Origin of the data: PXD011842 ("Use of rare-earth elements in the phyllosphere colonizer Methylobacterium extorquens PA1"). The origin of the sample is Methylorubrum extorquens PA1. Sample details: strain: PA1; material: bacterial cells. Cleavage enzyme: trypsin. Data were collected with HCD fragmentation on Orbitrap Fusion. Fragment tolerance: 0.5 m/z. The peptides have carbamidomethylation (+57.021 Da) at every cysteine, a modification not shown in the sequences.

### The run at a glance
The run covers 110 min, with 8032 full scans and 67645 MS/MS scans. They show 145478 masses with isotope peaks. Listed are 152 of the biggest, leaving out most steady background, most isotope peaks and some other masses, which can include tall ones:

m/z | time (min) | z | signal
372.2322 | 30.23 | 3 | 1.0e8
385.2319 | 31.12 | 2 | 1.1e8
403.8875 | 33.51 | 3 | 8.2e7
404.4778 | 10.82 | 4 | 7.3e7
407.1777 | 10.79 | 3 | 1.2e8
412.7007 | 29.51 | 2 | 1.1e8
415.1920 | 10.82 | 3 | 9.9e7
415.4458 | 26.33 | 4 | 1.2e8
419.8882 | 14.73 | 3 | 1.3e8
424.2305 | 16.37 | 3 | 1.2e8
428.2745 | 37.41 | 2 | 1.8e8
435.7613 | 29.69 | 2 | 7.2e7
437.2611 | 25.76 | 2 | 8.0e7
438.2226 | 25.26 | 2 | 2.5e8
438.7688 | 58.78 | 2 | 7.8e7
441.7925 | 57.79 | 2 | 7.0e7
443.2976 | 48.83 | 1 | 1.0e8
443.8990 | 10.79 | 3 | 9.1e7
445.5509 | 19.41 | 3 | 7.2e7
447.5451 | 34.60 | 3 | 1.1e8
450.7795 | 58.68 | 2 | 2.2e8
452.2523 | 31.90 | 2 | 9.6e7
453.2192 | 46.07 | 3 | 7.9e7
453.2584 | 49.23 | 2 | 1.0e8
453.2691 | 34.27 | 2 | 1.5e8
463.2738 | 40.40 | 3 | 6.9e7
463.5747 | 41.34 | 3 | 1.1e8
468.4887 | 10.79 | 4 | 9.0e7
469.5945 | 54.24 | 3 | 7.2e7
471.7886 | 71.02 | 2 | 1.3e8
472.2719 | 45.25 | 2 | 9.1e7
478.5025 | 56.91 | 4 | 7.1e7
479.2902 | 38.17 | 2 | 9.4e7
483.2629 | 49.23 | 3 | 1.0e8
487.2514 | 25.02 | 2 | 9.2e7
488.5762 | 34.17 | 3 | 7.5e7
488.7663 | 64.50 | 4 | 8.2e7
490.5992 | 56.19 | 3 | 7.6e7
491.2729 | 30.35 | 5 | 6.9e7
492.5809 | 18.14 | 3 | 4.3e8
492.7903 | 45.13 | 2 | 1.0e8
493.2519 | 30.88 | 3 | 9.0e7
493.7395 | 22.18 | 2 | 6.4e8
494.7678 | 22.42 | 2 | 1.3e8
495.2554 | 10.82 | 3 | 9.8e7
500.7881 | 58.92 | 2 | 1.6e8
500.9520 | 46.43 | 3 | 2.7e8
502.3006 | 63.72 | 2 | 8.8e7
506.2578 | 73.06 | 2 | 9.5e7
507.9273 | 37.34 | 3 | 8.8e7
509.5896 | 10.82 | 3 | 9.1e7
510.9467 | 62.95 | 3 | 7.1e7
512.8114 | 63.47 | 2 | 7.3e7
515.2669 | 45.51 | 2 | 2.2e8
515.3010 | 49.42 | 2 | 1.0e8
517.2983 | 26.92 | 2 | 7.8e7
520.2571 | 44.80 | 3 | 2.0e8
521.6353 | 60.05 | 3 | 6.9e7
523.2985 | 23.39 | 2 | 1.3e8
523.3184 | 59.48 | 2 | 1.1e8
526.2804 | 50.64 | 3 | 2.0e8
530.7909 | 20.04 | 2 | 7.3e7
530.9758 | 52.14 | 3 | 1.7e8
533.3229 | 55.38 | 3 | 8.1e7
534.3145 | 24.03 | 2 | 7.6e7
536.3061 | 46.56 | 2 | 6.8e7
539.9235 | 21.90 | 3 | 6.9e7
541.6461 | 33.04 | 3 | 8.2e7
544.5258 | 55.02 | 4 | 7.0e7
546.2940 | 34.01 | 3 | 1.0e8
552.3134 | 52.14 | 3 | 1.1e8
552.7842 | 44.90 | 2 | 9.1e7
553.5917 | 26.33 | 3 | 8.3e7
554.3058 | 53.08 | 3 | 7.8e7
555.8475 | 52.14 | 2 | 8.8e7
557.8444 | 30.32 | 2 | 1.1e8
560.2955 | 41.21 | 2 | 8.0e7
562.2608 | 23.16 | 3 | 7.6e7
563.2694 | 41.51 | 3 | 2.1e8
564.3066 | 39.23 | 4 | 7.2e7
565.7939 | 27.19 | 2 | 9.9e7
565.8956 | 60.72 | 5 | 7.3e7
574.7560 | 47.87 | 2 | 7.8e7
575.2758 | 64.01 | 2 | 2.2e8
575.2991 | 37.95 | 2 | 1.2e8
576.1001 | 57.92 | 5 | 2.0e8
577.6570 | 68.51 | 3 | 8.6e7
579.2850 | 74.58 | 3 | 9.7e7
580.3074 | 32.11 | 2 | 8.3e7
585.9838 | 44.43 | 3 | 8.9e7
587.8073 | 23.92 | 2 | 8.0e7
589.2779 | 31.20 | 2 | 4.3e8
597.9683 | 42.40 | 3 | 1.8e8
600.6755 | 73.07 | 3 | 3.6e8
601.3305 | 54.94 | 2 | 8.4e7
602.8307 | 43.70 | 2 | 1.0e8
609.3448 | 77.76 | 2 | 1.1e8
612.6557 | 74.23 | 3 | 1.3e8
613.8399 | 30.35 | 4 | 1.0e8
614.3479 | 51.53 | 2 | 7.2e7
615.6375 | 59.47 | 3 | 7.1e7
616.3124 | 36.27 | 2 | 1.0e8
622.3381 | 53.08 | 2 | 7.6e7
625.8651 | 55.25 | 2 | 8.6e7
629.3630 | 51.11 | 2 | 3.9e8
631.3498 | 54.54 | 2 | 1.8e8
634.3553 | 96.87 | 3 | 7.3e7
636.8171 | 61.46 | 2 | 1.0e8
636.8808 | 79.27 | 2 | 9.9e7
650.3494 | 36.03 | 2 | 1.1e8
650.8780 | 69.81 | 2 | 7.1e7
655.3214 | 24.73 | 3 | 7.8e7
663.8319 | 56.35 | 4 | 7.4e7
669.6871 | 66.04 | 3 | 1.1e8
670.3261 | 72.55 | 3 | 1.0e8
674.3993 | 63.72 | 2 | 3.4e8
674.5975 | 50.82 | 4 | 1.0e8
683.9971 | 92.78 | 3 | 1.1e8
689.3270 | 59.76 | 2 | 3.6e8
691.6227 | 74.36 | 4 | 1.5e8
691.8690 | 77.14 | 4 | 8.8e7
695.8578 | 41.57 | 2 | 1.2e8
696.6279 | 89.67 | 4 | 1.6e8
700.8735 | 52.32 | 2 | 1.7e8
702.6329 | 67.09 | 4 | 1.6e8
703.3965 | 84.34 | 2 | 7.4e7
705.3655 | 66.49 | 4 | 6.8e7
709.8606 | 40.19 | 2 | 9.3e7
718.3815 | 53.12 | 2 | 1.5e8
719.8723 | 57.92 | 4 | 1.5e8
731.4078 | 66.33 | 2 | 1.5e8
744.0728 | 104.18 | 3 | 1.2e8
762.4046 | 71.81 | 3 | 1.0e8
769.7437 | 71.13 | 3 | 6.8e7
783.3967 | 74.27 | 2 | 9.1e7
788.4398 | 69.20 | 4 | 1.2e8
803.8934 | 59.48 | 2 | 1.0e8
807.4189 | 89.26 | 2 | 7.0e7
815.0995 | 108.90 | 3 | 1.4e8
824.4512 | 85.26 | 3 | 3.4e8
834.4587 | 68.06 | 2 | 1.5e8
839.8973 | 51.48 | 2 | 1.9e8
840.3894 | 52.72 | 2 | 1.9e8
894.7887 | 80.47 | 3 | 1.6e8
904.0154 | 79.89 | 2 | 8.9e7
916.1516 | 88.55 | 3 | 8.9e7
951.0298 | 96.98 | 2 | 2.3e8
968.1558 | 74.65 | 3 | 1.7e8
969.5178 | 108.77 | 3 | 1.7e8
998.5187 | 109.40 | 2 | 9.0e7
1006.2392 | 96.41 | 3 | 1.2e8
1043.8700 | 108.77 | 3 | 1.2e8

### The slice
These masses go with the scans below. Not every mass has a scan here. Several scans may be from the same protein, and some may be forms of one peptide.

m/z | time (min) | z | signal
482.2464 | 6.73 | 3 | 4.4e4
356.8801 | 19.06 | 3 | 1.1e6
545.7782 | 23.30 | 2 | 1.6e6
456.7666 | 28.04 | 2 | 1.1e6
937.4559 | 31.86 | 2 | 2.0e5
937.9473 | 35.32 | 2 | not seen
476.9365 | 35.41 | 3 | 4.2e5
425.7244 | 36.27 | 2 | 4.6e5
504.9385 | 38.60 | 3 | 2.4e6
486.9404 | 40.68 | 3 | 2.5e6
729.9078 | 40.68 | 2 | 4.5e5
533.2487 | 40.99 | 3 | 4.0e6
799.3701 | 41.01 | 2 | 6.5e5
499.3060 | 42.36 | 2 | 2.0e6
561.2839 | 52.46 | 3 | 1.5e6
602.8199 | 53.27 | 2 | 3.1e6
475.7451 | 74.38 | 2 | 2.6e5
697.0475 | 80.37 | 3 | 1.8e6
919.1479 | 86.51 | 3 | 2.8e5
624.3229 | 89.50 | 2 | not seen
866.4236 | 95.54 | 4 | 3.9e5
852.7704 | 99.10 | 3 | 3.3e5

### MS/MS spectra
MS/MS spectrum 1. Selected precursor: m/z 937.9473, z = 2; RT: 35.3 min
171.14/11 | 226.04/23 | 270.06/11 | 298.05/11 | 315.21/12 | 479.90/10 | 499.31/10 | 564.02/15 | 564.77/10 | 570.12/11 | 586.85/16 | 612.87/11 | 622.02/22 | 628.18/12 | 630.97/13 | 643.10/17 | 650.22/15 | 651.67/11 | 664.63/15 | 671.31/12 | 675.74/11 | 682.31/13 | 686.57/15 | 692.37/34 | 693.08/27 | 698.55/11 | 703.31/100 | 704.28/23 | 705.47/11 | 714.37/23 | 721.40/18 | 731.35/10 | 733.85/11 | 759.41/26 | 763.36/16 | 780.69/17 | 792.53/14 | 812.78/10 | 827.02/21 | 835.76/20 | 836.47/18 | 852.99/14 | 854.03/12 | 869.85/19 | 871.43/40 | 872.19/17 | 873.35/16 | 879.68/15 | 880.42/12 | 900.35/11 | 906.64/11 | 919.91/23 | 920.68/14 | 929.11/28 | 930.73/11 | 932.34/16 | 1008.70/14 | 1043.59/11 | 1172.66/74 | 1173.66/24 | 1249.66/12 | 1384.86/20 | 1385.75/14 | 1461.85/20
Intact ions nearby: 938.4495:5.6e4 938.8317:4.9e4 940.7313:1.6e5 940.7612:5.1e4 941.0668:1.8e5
Best hit: GLDQPKPHGLETN(deam)GPQAD (95%)
From: Methionine aminopeptidase (map, A0AAX3WL70, Methylorubrum extorquens)
Interpreted peaks: b(2) = 171.14, y(3)-H2O = 315.21, y(7) = 703.31, y(7) 13C = 704.28, y(14)²⁺ = 731.35, y(16)²⁺ = 852.99, b(17)²⁺ = 871.43, precursor-H2O²⁺ = 929.11, b(10) = 1043.59, b(11) = 1172.66, b(11) 13C = 1173.66, y(14) = 1461.85

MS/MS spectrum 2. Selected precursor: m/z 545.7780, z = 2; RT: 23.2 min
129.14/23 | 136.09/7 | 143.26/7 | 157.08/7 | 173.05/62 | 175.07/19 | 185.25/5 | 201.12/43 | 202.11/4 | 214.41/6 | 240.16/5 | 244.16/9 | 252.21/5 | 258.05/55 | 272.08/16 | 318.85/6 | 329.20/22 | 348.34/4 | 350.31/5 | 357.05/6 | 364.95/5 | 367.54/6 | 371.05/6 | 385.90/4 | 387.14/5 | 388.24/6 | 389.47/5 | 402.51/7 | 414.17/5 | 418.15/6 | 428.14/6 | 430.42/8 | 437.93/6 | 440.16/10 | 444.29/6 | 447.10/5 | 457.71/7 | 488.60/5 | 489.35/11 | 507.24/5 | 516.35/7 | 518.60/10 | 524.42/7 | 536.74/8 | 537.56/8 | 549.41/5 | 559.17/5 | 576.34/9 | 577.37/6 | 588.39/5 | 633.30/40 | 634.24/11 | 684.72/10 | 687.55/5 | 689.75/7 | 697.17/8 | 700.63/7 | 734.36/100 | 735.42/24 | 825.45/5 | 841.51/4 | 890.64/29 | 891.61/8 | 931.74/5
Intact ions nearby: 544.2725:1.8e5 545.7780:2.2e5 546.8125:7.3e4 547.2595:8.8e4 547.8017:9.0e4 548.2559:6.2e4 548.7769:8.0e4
Best hit: SLGVTGSAAGDR (99%)
From: Glycine cleavage T protein (Aminomethyl transferase) (TK0001_1129, A0A2N9AK32, Methylorubrum extorquens)
Interpreted peaks: y(1)-H2O = 157.08, a(2) = 173.05, y(1) = 175.07, b(2) = 201.12, b(3)-H2O = 240.16, b(3) = 258.05, y(2)-H2O = 272.08, a(4) or y(3)-H2O = 329.20, y(4) = 418.15, a(5) = 430.42, b(5)-H2O = 440.16, y(5) = 489.35, precursor-H2O²⁺ = 536.74, y(6)-NH3 = 559.17, y(6) = 576.34, y(7) = 633.30, y(7) 13C = 634.24, y(8) = 734.36, y(8) 13C = 735.42, y(10) = 890.64, y(10) 13C = 891.61

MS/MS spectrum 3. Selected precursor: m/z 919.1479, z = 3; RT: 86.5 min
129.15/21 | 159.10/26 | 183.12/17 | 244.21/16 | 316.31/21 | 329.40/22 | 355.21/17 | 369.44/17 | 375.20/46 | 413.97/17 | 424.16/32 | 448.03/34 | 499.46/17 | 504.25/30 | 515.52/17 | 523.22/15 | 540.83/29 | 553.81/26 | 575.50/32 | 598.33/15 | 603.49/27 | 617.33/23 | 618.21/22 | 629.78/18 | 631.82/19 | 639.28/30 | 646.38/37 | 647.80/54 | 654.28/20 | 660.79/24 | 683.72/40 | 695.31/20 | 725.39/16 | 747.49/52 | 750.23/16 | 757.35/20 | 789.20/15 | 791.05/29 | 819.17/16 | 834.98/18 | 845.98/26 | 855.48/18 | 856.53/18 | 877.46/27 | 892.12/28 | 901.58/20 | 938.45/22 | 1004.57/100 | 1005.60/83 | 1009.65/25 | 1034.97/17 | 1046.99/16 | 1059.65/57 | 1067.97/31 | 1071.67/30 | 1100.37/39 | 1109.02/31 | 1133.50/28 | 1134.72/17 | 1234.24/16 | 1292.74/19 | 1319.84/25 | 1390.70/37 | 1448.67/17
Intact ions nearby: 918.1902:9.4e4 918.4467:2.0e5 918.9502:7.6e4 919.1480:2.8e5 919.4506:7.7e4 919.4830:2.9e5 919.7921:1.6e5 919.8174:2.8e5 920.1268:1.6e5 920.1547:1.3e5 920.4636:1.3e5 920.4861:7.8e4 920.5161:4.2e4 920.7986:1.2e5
Best hit: AKVTVAADPTLGVAAAWEGAETAAETVR (90%)
From: Glycine cleavage T protein (Aminomethyl transferase) (TK0001_1129, A0A2N9AK32, Methylorubrum extorquens)
Interpreted peaks: immonium W = 159.10, b(2)-NH3 = 183.12, y(3) = 375.20, b(5) = 499.46, y(4) = 504.25, y(5) = 575.50, y(6) = 646.38, b(14)²⁺ = 647.80, b(15)²⁺ = 683.72, y(7) = 747.49, y(18)²⁺ = 901.58, y(10) = 1004.57, y(11) = 1133.50, y(12) = 1319.84, y(13) = 1390.70

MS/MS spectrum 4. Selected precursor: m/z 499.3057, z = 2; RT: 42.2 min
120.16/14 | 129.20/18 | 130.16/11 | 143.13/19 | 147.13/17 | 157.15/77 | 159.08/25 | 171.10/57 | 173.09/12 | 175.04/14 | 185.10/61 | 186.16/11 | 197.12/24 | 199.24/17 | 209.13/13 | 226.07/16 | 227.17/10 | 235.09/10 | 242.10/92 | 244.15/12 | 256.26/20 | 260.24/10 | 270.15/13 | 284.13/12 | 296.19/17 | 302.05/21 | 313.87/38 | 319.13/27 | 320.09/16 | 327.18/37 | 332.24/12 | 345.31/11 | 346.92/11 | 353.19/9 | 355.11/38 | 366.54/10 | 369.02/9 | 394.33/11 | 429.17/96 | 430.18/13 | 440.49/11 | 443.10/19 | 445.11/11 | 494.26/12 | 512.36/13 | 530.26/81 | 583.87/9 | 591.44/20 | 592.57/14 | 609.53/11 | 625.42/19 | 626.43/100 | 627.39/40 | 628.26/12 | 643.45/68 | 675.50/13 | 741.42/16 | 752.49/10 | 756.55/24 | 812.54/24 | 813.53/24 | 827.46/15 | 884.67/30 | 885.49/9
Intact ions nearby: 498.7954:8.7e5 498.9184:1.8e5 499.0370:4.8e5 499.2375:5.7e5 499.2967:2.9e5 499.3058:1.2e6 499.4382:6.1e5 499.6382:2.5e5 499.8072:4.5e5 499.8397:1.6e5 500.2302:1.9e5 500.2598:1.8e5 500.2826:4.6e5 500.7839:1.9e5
Best hit: LGALLTPQGK (99%)
From: Glycine cleavage T protein (Aminomethyl transferase) (TK0001_1129, A0A2N9AK32, Methylorubrum extorquens)
Interpreted peaks: a(2) = 143.13, y(1) = 147.13, b(2) = 171.10, b(3) = 242.10, a(4) = 327.18, y(3) = 332.24, b(4) = 355.11, y(4) = 429.17, y(4) 13C = 430.18, y(5) = 530.26, y(6) = 643.45, y(7) = 756.55, y(8) = 827.46, y(9) = 884.67, y(9) 13C = 885.49

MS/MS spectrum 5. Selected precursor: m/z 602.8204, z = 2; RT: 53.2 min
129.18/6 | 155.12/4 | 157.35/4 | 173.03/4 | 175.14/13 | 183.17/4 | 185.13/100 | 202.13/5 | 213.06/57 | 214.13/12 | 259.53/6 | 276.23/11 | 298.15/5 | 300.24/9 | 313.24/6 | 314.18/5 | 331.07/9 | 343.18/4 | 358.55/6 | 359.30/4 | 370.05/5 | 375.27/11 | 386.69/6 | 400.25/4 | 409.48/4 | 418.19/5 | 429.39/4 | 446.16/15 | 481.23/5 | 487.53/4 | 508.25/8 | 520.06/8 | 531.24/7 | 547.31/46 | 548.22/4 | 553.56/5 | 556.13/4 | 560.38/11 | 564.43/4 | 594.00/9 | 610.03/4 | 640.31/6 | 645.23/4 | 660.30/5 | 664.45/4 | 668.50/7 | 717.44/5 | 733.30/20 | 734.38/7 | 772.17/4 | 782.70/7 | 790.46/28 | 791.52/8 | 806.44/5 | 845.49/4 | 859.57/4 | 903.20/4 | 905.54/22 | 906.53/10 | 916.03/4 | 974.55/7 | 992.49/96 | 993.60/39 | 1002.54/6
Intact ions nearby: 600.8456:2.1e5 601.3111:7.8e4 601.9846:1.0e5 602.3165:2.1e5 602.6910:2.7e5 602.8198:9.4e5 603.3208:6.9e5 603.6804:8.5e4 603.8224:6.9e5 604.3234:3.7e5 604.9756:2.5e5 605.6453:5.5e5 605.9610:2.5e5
Best hit: VLSDGWTAVTR (99%)
From: Methionine aminopeptidase (map, A0AAX3WL70, Methylorubrum extorquens)
Interpreted peaks: y(1) = 175.14, a(2) = 185.13, b(2) = 213.06, y(2) = 276.23, b(3) = 300.24, y(3) = 375.27, y(4) = 446.16, y(5) = 547.31, y(5) 13C = 548.22, precursor-H2O²⁺ = 594.00, b(6)-H2O = 640.31, y(6) = 733.30, y(6) 13C = 734.38, y(7) = 790.46, y(7) 13C = 791.52, y(8) = 905.54, y(8) 13C = 906.53, y(9)-H2O = 974.55, y(9) = 992.49, y(9) 13C = 993.60, a(10) = 1002.54

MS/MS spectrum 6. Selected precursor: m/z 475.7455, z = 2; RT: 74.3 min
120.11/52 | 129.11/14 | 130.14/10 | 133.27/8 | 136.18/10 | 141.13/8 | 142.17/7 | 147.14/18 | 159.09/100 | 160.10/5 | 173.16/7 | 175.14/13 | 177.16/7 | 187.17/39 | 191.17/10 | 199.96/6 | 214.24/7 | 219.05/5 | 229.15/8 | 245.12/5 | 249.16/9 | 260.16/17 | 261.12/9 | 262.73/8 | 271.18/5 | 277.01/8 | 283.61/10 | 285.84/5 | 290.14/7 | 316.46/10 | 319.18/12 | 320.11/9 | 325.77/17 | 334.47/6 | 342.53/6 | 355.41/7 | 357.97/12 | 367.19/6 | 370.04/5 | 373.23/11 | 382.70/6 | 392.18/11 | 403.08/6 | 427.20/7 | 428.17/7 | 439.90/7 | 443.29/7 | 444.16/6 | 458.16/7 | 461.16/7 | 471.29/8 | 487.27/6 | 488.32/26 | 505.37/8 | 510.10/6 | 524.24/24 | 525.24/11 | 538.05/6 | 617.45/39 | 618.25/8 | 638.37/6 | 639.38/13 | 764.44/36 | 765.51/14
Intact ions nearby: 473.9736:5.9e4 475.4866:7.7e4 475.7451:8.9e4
Best hit: DAFEDLLK (99%)
From: Alpha/beta hydrolase (KEC54_01245, Q8RPA1, Methylorubrum extorquens)
Interpreted peaks: immonium F = 120.11, y(1)-H2O = 129.11, y(1) = 147.14, a(2) = 159.09, b(2) = 187.17, y(2) = 260.16, y(3) = 373.23, y(4)-NH3 = 471.29, y(4) = 488.32, y(5) = 617.45, y(5) 13C = 618.25, y(6) = 764.44, y(6) 13C = 765.51

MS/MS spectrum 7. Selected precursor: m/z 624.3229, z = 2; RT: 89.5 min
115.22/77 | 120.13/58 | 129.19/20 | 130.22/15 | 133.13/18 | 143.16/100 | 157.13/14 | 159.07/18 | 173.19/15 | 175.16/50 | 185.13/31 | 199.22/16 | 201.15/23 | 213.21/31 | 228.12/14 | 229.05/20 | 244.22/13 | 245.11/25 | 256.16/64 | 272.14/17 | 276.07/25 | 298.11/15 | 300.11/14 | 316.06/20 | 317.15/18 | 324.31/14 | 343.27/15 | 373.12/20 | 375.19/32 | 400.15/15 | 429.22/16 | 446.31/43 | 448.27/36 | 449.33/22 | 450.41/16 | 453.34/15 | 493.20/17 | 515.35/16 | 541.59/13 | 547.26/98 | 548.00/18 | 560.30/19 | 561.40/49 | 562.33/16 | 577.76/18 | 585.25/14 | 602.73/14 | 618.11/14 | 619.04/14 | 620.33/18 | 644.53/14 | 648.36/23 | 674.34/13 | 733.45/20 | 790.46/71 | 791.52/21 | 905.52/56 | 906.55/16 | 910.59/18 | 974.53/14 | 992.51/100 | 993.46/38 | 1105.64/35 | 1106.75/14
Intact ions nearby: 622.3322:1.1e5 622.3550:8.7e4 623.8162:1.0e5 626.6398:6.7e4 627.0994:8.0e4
Against scan 5, this peptide measures about 43.01 Da heavier. Shared peaks include scan 5's y(2), y(3), y(4), y(5), y(6), y(7), y(8) and y(9). Shifted by that mass: scan 5's b(2) to 256.16, b(3) to 343.27.
Best hit: (carb)-VLSDGWTAVTR (90%)
From: Methionine aminopeptidase (map, A0AAX3WL70, Methylorubrum extorquens)
Interpreted peaks: a(1) = 115.22, b(1) = 143.16, y(1)-H2O = 157.13, immonium W = 159.07, y(1) = 175.16, a(2) = 228.12, b(2) = 256.16, y(2) = 276.07, b(3) = 343.27, y(3) = 375.19, y(4) = 446.31, y(8)²⁺ = 453.34, b(5) = 515.35, y(5) = 547.26, y(6) = 733.45, y(7) = 790.46, y(7) 13C = 791.52, y(8) = 905.52, y(8) 13C = 906.55, y(9)-H2O = 974.53, y(9) = 992.51, y(9) 13C = 993.46, y(10) = 1105.64, y(10) 13C = 1106.75

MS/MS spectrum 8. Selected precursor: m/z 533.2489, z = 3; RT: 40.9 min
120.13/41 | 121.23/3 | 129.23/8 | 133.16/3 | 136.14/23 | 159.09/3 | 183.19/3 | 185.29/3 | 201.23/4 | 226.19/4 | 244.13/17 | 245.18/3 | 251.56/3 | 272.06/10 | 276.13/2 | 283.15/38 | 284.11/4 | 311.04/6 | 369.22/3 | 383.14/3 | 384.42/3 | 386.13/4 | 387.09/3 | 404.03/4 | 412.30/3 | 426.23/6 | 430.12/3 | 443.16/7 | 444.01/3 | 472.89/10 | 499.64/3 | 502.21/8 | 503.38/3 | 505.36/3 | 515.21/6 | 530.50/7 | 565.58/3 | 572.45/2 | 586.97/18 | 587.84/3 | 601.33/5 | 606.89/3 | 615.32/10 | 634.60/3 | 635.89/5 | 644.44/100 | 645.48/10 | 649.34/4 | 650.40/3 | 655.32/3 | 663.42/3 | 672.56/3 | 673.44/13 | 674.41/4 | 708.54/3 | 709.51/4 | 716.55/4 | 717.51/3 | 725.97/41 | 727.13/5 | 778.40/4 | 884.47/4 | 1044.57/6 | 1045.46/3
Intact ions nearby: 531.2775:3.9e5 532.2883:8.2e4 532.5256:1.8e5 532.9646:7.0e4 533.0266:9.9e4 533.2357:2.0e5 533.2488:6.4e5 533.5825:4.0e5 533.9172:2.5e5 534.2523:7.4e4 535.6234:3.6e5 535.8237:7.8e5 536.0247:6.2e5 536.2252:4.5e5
Best hit: FYDLDRDPATCPK (99%)
From: TIGR02300 family protein (KEC54_12095, A0A1P8QV39, Methylorubrum extorquens)
Interpreted peaks: immonium F = 120.13, immonium Y = 136.14, y(2)-H2O = 226.19, y(2) = 244.13, a(2) = 283.15, b(2) = 311.04, b(3) = 426.23, y(8)²⁺ = 472.89, y(4) = 505.36, y(9)²⁺ = 530.50, y(10)²⁺ = 586.97, y(11)²⁺ = 644.44, y(6) = 673.44, y(6) 13C = 674.41, y(12)²⁺ = 725.97

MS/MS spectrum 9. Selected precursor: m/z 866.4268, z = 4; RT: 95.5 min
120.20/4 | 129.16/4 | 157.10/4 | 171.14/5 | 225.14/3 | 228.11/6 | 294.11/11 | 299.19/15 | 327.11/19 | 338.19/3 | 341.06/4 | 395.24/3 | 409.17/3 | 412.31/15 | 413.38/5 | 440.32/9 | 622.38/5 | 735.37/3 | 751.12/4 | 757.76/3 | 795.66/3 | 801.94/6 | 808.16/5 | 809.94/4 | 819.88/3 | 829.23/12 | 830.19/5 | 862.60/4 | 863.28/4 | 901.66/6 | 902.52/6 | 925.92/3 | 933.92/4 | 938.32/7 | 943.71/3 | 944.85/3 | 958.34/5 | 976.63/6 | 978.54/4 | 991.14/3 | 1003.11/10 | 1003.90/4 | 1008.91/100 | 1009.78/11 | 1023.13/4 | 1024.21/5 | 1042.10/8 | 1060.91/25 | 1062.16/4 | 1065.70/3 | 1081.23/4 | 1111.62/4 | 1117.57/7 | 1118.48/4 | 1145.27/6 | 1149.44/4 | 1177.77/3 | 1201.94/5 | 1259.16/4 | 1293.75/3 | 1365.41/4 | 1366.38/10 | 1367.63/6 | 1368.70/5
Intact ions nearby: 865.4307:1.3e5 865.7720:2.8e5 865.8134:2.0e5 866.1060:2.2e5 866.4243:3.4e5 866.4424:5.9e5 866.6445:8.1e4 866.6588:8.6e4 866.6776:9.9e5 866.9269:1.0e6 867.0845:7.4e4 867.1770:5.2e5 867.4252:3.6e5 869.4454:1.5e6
Best hit: IGLGVPEGGRDFAFGDAFPHEALMDQLGGVDFK (99%)
From: Glycine cleavage T protein (Aminomethyl transferase) (TK0001_1129, A0A2N9AK32, Methylorubrum extorquens)
Interpreted peaks: immonium F = 120.20, y(1)-H2O = 129.16, b(2) = 171.14, y(2) = 294.11, y(3) = 409.17, a(5) = 412.31, b(5) = 440.32, y(6) = 622.38, y(7) = 735.37, y(15)²⁺ or b(24)³⁺ = 829.23, y(9) = 978.54, y(28)³⁺ = 1008.91, y(19)²⁺ = 1024.21, y(30)³⁺ = 1060.91, b(23)²⁺ = 1177.77, y(12) = 1293.75

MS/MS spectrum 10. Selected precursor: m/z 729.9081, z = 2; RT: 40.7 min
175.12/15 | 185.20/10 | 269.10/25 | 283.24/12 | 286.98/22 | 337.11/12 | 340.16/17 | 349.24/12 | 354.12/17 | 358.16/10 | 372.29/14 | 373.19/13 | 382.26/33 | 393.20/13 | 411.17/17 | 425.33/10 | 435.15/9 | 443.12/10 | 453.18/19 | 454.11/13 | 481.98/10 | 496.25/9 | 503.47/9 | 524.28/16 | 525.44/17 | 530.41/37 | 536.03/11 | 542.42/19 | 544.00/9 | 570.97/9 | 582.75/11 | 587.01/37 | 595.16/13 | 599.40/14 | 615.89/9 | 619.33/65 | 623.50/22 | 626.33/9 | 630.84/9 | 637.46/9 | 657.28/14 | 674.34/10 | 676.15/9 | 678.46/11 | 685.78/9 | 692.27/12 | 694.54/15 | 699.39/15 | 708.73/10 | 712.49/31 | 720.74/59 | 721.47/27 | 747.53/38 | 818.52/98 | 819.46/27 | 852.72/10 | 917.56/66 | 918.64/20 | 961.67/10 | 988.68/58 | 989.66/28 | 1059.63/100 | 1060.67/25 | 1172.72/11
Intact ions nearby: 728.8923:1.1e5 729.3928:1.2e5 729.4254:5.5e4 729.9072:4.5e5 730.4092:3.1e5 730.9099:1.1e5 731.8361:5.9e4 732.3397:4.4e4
Best hit: AGGTIAAVAKPEFAR (99%)
From: a variant or close relative of Glycine cleavage T protein (Aminomethyl transferase) (TK0001_1129, A0A2N9AK32, Methylorubrum extorquens)
Interpreted peaks: y(1) = 175.12, b(4)-H2O = 269.10, a(5) = 372.29, b(5)-H2O = 382.26, y(3) = 393.20, b(6)-H2O = 453.18, b(7)-H2O = 524.28, y(10)²⁺ = 530.41, b(7) = 542.42, y(11)²⁺ = 587.01, y(5) = 619.33, b(8)-H2O = 623.50, y(12)²⁺ = 637.46, b(9)-H2O or y(14)²⁺ = 694.54, b(9) = 712.49, precursor-H2O²⁺ = 720.74, y(6) = 747.53, y(7) = 818.52, y(7) 13C = 819.46, y(8) = 917.56, y(8) 13C = 918.64, y(9) = 988.68, y(9) 13C = 989.66, y(10) = 1059.63, y(10) 13C = 1060.67, y(11) = 1172.72

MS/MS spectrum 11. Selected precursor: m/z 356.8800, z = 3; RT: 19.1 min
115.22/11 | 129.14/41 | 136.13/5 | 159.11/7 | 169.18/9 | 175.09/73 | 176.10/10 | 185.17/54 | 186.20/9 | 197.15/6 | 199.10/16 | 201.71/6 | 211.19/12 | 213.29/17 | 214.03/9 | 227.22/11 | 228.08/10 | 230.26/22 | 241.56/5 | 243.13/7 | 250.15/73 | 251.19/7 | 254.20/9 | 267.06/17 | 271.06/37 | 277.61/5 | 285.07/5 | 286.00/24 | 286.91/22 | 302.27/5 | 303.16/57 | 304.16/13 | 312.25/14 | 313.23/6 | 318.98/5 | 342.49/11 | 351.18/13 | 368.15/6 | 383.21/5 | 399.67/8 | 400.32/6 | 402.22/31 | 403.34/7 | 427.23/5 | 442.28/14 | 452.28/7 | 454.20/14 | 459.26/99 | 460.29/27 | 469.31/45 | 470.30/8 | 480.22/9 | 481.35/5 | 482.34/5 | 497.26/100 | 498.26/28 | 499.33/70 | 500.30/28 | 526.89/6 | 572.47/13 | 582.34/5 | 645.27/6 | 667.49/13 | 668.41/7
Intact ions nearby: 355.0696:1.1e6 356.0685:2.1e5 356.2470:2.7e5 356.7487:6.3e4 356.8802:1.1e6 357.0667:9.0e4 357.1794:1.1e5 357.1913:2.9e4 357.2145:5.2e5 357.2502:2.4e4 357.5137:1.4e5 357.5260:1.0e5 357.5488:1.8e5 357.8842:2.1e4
Best hit: (carb)-ARPELGVKR (75%)
From: TIGR02300 family protein (KEC54_12095, A0A1P8QV39, Methylorubrum extorquens), if the peptide is right
Interpreted peaks: b(2)²⁺ = 136.13, y(1) = 175.09, y(4)²⁺ = 230.26, a(2) = 243.13, y(7)³⁺ = 267.06, b(2) = 271.06, y(2) = 303.16, b(3) = 368.15, y(7)²⁺ = 399.67, y(3) = 402.22, y(3) 13C = 403.34, y(4)-NH3 = 442.28, y(4) = 459.26, y(4) 13C = 460.29, b(4) = 497.26, b(4) 13C = 498.26, y(5) = 572.47

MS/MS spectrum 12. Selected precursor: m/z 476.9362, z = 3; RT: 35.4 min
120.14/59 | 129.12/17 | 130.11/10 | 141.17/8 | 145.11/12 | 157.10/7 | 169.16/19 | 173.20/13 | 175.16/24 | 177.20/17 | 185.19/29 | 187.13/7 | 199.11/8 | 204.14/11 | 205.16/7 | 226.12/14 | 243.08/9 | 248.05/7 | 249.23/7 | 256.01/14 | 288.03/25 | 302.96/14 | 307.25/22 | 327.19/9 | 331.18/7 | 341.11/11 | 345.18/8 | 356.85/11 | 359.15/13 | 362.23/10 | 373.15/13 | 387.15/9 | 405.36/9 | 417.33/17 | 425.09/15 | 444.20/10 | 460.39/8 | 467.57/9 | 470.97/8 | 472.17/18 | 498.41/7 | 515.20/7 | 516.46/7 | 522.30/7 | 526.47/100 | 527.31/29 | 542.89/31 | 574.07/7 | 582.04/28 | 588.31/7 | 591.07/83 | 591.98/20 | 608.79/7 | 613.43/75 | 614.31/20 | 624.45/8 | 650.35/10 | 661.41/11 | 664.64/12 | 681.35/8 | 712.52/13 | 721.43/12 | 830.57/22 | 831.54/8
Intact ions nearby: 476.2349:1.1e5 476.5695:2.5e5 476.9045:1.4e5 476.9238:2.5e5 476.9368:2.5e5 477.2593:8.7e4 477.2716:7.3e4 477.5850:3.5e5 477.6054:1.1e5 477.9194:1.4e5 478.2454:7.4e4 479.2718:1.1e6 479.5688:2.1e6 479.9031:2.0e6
Best hit: ATTAPAGFVPVGGKR (99%)
From: 4Fe-4S binding protein (KEC54_01815, A0AAX3WPI5, Methylorubrum extorquens)
Interpreted peaks: immonium F = 120.14, a(2) = 145.11, y(1)-H2O = 157.10, b(2) = 173.20, y(1) = 175.16, y(6)²⁺ = 307.25, b(4)-H2O = 327.19, b(4) = 345.18, y(7)²⁺ = 356.85, b(8)²⁺ = 359.15, y(4) = 417.33, precursor-H2O³⁺ = 470.97, y(5) = 516.46, b(12)-H2O²⁺ = 526.47, y(11)²⁺ = 542.89, y(6) = 613.43, y(6) 13C = 614.31, y(7) = 712.52

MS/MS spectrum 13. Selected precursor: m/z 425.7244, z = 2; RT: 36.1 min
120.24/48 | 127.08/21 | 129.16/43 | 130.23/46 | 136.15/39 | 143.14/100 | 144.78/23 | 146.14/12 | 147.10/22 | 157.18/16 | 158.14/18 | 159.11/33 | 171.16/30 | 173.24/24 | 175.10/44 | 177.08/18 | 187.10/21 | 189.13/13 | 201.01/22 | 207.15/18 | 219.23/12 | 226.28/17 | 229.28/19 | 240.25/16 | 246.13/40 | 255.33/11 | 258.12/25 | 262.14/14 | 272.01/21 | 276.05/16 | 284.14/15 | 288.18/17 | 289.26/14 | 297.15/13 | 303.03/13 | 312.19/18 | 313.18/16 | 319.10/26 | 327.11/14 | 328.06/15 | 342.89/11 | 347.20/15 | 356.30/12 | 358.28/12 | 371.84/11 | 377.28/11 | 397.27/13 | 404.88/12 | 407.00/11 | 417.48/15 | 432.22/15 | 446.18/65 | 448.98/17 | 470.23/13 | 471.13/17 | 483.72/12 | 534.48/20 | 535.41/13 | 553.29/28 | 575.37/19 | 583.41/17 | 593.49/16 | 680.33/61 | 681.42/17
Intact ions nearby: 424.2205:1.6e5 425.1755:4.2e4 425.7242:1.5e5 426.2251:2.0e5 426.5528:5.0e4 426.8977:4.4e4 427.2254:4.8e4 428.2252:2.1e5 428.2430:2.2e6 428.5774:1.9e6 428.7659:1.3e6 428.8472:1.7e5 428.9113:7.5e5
Best hit: GLSFAEAR (99%)
From: Alpha/beta hydrolase (KEC54_01245, Q8RPA1, Methylorubrum extorquens)
Interpreted peaks: immonium F = 120.24, a(2) = 143.14, b(2) = 171.16, y(1) = 175.10, y(2) = 246.13, b(3) = 258.12, y(5)²⁺ = 297.15, y(4) = 446.18, y(6) = 680.33, y(6) 13C = 681.42

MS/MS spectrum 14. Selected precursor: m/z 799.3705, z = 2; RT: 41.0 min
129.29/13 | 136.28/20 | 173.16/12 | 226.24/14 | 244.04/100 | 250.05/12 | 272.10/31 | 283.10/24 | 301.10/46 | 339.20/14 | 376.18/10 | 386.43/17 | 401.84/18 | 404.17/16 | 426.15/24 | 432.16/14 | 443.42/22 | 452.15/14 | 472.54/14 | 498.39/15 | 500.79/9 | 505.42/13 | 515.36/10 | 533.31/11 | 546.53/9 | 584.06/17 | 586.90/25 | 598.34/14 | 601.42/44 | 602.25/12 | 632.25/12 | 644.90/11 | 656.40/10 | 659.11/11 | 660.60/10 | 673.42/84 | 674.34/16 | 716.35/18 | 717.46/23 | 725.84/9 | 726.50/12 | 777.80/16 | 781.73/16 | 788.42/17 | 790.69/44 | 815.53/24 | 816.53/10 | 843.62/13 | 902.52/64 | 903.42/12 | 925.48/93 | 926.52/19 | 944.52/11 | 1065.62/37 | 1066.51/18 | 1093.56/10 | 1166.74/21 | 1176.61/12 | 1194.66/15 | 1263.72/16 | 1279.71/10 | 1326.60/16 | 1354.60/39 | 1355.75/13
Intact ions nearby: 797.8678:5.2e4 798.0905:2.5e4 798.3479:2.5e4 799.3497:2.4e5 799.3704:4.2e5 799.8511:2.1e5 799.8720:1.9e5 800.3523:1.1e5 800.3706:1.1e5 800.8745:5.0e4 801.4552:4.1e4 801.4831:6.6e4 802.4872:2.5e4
Same neutral mass as scan 8, in a different charge state and at about the same time. Recurring here: scan 8's b(3), y(2), y(4), y(6), y(10)²⁺ and y(12)²⁺.
Best hit: FYDLDRDPATCPK (99%)
From: TIGR02300 family protein (KEC54_12095, A0A1P8QV39, Methylorubrum extorquens)
Interpreted peaks: y(2)-H2O = 226.24, y(2) = 244.04, a(2) = 283.10, y(3) = 404.17, b(3) = 426.15, y(4) = 505.42, y(10)²⁺ = 586.90, y(6) = 673.42, y(6) 13C = 674.34, y(12)²⁺ = 725.84, y(7) = 788.42, precursor-H2O²⁺ = 790.69, b(7) = 925.48, y(8) = 944.52, b(9) = 1093.56, b(10)-H2O = 1176.61, b(10) = 1194.66, a(11) = 1326.60, b(11) = 1354.60, b(11) 13C = 1355.75

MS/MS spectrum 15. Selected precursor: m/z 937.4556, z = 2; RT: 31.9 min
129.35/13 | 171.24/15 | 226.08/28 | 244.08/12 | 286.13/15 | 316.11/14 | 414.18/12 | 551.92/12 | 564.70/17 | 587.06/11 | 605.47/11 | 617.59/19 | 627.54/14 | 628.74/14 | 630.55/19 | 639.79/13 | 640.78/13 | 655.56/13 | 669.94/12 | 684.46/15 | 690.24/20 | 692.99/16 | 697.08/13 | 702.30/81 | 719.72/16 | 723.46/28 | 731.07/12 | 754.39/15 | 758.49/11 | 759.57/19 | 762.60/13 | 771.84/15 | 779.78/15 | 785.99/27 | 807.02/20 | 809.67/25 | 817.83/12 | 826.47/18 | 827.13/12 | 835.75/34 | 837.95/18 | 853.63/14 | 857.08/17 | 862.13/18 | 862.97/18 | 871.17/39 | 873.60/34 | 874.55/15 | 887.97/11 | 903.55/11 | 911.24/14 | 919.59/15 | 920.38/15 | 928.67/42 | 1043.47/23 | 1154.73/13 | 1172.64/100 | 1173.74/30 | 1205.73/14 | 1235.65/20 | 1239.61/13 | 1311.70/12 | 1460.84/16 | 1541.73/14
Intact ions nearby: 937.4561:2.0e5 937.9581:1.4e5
Compared with scan 1, this peptide measures about 0.98 Da lighter. The peaks in common include that scan's b(2), b(10), b(11), b(17)²⁺ and y(14)²⁺.
Best hit: GLDQPKPHGLETNGPQAD (99%)
From: Methionine aminopeptidase (map, A0AAX3WL70, Methylorubrum extorquens)
Interpreted peaks: b(2) = 171.24, b(3) = 286.13, y(3)-NH3 = 316.11, b(4) = 414.18, b(11)²⁺ = 587.06, y(7) = 702.30, y(14)²⁺ = 731.07, b(16)²⁺ = 835.75, b(17)²⁺ = 871.17, b(8) = 873.60, b(8) 13C = 874.55, precursor-H2O²⁺ = 928.67, b(10) = 1043.47, b(11)-H2O = 1154.73, b(11) = 1172.64, b(11) 13C = 1173.74, y(12) = 1235.65, y(14) = 1460.84, b(15) = 1541.73

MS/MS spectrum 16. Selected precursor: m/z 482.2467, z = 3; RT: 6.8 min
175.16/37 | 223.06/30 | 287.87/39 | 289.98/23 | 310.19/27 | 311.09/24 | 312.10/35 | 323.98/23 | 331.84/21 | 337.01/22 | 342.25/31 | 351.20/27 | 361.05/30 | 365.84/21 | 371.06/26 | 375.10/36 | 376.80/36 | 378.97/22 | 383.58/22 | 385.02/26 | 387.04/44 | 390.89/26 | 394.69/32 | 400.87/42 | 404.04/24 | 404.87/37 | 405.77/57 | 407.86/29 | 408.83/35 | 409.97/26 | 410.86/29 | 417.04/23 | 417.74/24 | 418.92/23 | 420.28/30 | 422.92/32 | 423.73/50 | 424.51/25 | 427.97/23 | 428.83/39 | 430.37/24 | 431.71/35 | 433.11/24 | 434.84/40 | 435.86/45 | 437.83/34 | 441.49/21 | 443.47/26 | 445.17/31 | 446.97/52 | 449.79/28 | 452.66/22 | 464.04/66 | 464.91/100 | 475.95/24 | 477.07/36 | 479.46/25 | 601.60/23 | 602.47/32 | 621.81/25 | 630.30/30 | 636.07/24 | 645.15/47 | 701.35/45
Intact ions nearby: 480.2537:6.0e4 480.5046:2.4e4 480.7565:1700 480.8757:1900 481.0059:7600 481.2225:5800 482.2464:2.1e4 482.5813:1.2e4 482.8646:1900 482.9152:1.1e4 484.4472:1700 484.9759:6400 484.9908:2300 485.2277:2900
Best hit: SREEQAVAEGGRR (99%)
From: Methionine aminopeptidase (map, A0AAX3WL70, Methylorubrum extorquens)
Interpreted peaks: y(1) = 175.16, b(6)²⁺ = 351.20, b(7)²⁺ = 400.87, y(4) = 445.17, y(11)²⁺ = 601.60, b(5) = 630.30, b(12)²⁺ = 636.07, b(6) = 701.35

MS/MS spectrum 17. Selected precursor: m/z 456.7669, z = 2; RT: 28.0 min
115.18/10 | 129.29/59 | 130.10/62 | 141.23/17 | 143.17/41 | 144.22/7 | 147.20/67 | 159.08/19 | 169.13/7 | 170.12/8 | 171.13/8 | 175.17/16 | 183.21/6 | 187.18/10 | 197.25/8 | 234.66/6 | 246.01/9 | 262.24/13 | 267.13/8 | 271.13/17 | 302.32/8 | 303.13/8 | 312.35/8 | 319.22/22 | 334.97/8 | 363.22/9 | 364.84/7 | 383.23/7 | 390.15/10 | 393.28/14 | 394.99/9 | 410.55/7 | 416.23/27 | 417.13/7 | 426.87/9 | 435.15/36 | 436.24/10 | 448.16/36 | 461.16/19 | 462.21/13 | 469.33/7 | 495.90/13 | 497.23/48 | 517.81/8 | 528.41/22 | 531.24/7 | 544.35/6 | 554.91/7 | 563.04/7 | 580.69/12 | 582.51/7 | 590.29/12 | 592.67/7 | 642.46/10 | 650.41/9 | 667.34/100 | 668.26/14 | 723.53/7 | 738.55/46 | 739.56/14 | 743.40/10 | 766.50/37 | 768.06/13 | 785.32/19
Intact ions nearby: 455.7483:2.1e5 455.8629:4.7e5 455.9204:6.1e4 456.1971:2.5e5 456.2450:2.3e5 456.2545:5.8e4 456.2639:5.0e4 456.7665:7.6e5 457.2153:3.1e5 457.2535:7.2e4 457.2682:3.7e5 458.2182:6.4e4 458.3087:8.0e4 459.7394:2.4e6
Best hit: (carb)-ARPELGVK (80%)
From: TIGR02300 family protein (KEC54_12095, A0A1P8QV39, Methylorubrum extorquens), if the peptide is right
Interpreted peaks: b(1) = 115.18, y(1)-NH3 = 130.10, y(1) = 147.20, b(2) = 271.13, y(4) = 416.23, y(4) 13C = 417.13, precursor-H2O²⁺ = 448.16, a(4) = 469.33, b(4) = 497.23, y(6) = 642.46, b(6) = 667.34, b(6) 13C = 668.26, b(7) = 766.50

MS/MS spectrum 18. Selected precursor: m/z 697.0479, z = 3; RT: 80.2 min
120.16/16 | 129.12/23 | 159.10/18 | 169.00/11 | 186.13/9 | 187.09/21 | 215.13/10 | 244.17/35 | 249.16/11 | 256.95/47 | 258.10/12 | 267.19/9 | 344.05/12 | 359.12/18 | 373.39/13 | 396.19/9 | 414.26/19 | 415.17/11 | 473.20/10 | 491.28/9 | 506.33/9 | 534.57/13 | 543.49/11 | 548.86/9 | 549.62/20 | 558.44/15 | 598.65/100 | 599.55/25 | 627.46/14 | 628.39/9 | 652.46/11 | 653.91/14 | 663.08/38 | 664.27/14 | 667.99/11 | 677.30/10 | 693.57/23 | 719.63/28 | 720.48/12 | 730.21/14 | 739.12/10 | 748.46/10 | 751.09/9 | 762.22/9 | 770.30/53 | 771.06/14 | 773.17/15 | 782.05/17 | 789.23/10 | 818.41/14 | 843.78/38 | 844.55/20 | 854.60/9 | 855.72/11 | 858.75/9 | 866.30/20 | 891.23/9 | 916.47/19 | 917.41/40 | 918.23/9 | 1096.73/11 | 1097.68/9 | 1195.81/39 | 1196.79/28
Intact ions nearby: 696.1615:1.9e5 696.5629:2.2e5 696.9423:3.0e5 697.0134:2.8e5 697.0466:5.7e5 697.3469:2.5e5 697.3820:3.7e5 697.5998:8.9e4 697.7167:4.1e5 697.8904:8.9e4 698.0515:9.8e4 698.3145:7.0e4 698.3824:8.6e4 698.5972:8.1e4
Best hit: AGQFFTIEPMINLGRPAVK (99%)
From: Methionine aminopeptidase (map, A0AAX3WL70, Methylorubrum extorquens)
Interpreted peaks: immonium F = 120.16, b(2) or y(1)-H2O = 129.12, y(3)²⁺ = 159.10, b(3) = 256.95, y(4)-H2O = 396.19, y(4) = 414.26, y(11)²⁺ = 598.65, y(6) = 627.46, b(6) = 652.46, y(12)²⁺ = 663.08, y(13)²⁺ = 719.63, b(7)-NH3 = 748.46, y(14)²⁺ = 770.30, y(15)²⁺ = 843.78, y(8) = 854.60, y(16)²⁺ = 917.41, y(11) = 1195.81, y(11) 13C = 1196.79

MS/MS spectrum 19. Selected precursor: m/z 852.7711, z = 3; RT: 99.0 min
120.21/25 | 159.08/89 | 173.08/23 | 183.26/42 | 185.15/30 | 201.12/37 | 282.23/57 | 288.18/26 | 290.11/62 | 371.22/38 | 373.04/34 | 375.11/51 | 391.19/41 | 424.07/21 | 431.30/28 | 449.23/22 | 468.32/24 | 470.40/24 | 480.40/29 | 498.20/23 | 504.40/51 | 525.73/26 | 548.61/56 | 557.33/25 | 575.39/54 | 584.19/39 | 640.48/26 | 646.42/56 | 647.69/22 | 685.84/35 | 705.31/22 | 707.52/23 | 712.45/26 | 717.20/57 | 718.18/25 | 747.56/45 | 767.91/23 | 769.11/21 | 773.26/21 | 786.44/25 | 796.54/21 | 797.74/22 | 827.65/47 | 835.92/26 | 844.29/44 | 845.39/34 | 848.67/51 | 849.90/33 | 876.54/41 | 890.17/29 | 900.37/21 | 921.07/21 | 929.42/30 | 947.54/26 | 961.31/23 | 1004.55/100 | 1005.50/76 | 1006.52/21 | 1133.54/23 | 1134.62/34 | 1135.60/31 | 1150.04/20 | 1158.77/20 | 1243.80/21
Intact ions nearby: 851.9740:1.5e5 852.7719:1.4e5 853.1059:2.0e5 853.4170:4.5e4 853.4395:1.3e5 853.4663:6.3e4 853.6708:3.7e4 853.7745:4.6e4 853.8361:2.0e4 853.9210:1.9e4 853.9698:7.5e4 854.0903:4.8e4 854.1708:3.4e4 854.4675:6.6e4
Relative to scan 3, this peptide measures about 199.13 Da lighter. Shared peaks include that scan's y(3), y(4), y(5), y(6), y(7), y(10) and y(11). Moved by the same mass, divided by the ion's charge: scan 3's b(15)²⁺ to 584.19 (b(13)²⁺ here).
Best hit: VTVAADPTLGVAAAWEGAETAAETVR (99%)
From: Glycine cleavage T protein (Aminomethyl transferase) (TK0001_1129, A0A2N9AK32, Methylorubrum extorquens)
Interpreted peaks: immonium W = 159.08, a(2) = 173.08, b(2) = 201.12, b(3)-H2O = 282.23, y(5)²⁺ = 288.18, b(4) = 371.22, y(3) = 375.11, y(4) = 504.40, b(6) = 557.33, y(5) = 575.39, b(13)²⁺ = 584.19, y(6) = 646.42, b(15)²⁺ = 712.45, y(7) = 747.56, b(16)-H2O²⁺ = 767.91, b(17)-H2O²⁺ = 796.54, y(8) = 876.54, y(9) = 947.54, y(10) = 1004.55, y(10) 13C = 1005.50, y(11) = 1133.54

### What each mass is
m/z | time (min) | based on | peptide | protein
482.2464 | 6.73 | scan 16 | SREEQAVAEGGRR | map
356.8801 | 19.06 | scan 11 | (carb)-ARPELGVKR (uncertain) | TIGR02300 family protein (A0A1P8QV39), if the peptide is right
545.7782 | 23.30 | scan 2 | SLGVTGSAAGDR | Glycine cleavage T protein (Aminomethyl transferase) (A0A2N9AK32)
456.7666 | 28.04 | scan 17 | (carb)-ARPELGVK (uncertain) | TIGR02300 family protein (A0A1P8QV39), if the peptide is right
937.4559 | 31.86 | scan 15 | GLDQPKPHGLETNGPQAD | map
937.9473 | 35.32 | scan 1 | GLDQPKPHGLETN(deam)GPQAD | map
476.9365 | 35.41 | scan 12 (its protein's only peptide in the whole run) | ATTAPAGFVPVGGKR | 4Fe-4S binding protein (A0AAX3WPI5) (rests on one peptide)
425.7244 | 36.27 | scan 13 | GLSFAEAR | Alpha/beta hydrolase (Q8RPA1)
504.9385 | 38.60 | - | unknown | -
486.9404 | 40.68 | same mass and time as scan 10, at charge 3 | AGGTIAAVAKPEFAR | a variant or close relative of Glycine cleavage T protein (Aminomethyl transferase) (A0A2N9AK32)
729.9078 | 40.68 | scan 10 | AGGTIAAVAKPEFAR | a variant or close relative of Glycine cleavage T protein (Aminomethyl transferase) (A0A2N9AK32)
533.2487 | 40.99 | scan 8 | FYDLDRDPATCPK | TIGR02300 family protein (A0A1P8QV39)
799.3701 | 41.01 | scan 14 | FYDLDRDPATCPK | TIGR02300 family protein (A0A1P8QV39)
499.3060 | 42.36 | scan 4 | LGALLTPQGK | Glycine cleavage T protein (Aminomethyl transferase) (A0A2N9AK32)
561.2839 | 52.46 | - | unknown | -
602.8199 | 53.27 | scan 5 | VLSDGWTAVTR | map
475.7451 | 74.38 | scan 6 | DAFEDLLK | Alpha/beta hydrolase (Q8RPA1)
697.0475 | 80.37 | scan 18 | AGQFFTIEPMINLGRPAVK | map
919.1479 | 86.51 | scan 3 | AKVTVAADPTLGVAAAWEGAETAAETVR | Glycine cleavage T protein (Aminomethyl transferase) (A0A2N9AK32)
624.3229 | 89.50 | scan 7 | (carb)-VLSDGWTAVTR | map
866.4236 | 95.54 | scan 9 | IGLGVPEGGRDFAFGDAFPHEALMDQLGGVDFK | Glycine cleavage T protein (Aminomethyl transferase) (A0A2N9AK32)
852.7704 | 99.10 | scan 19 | VTVAADPTLGVAAAWEGAETAAETVR | Glycine cleavage T protein (Aminomethyl transferase) (A0A2N9AK32)

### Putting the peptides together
- Scans 1, 5, 7, 15, 16 and 18: 4 peptides of Methionine aminopeptidase (map, A0AAX3WL70, Methylorubrum extorquens). These scans cover residues 2-14, 210-239 and 267-284 of its 284 residues.
- Scans 2, 3, 4, 9, 10 and 19: 6 peptides of Glycine cleavage T protein (Aminomethyl transferase) (TK0001_1129, A0A2N9AK32, Methylorubrum extorquens) or of its close relatives.
- Scans 6 and 13: 2 peptides of Alpha/beta hydrolase (KEC54_01245, Q8RPA1, Methylorubrum extorquens). These scans cover residues 79-86 and 190-197 of its 344 residues.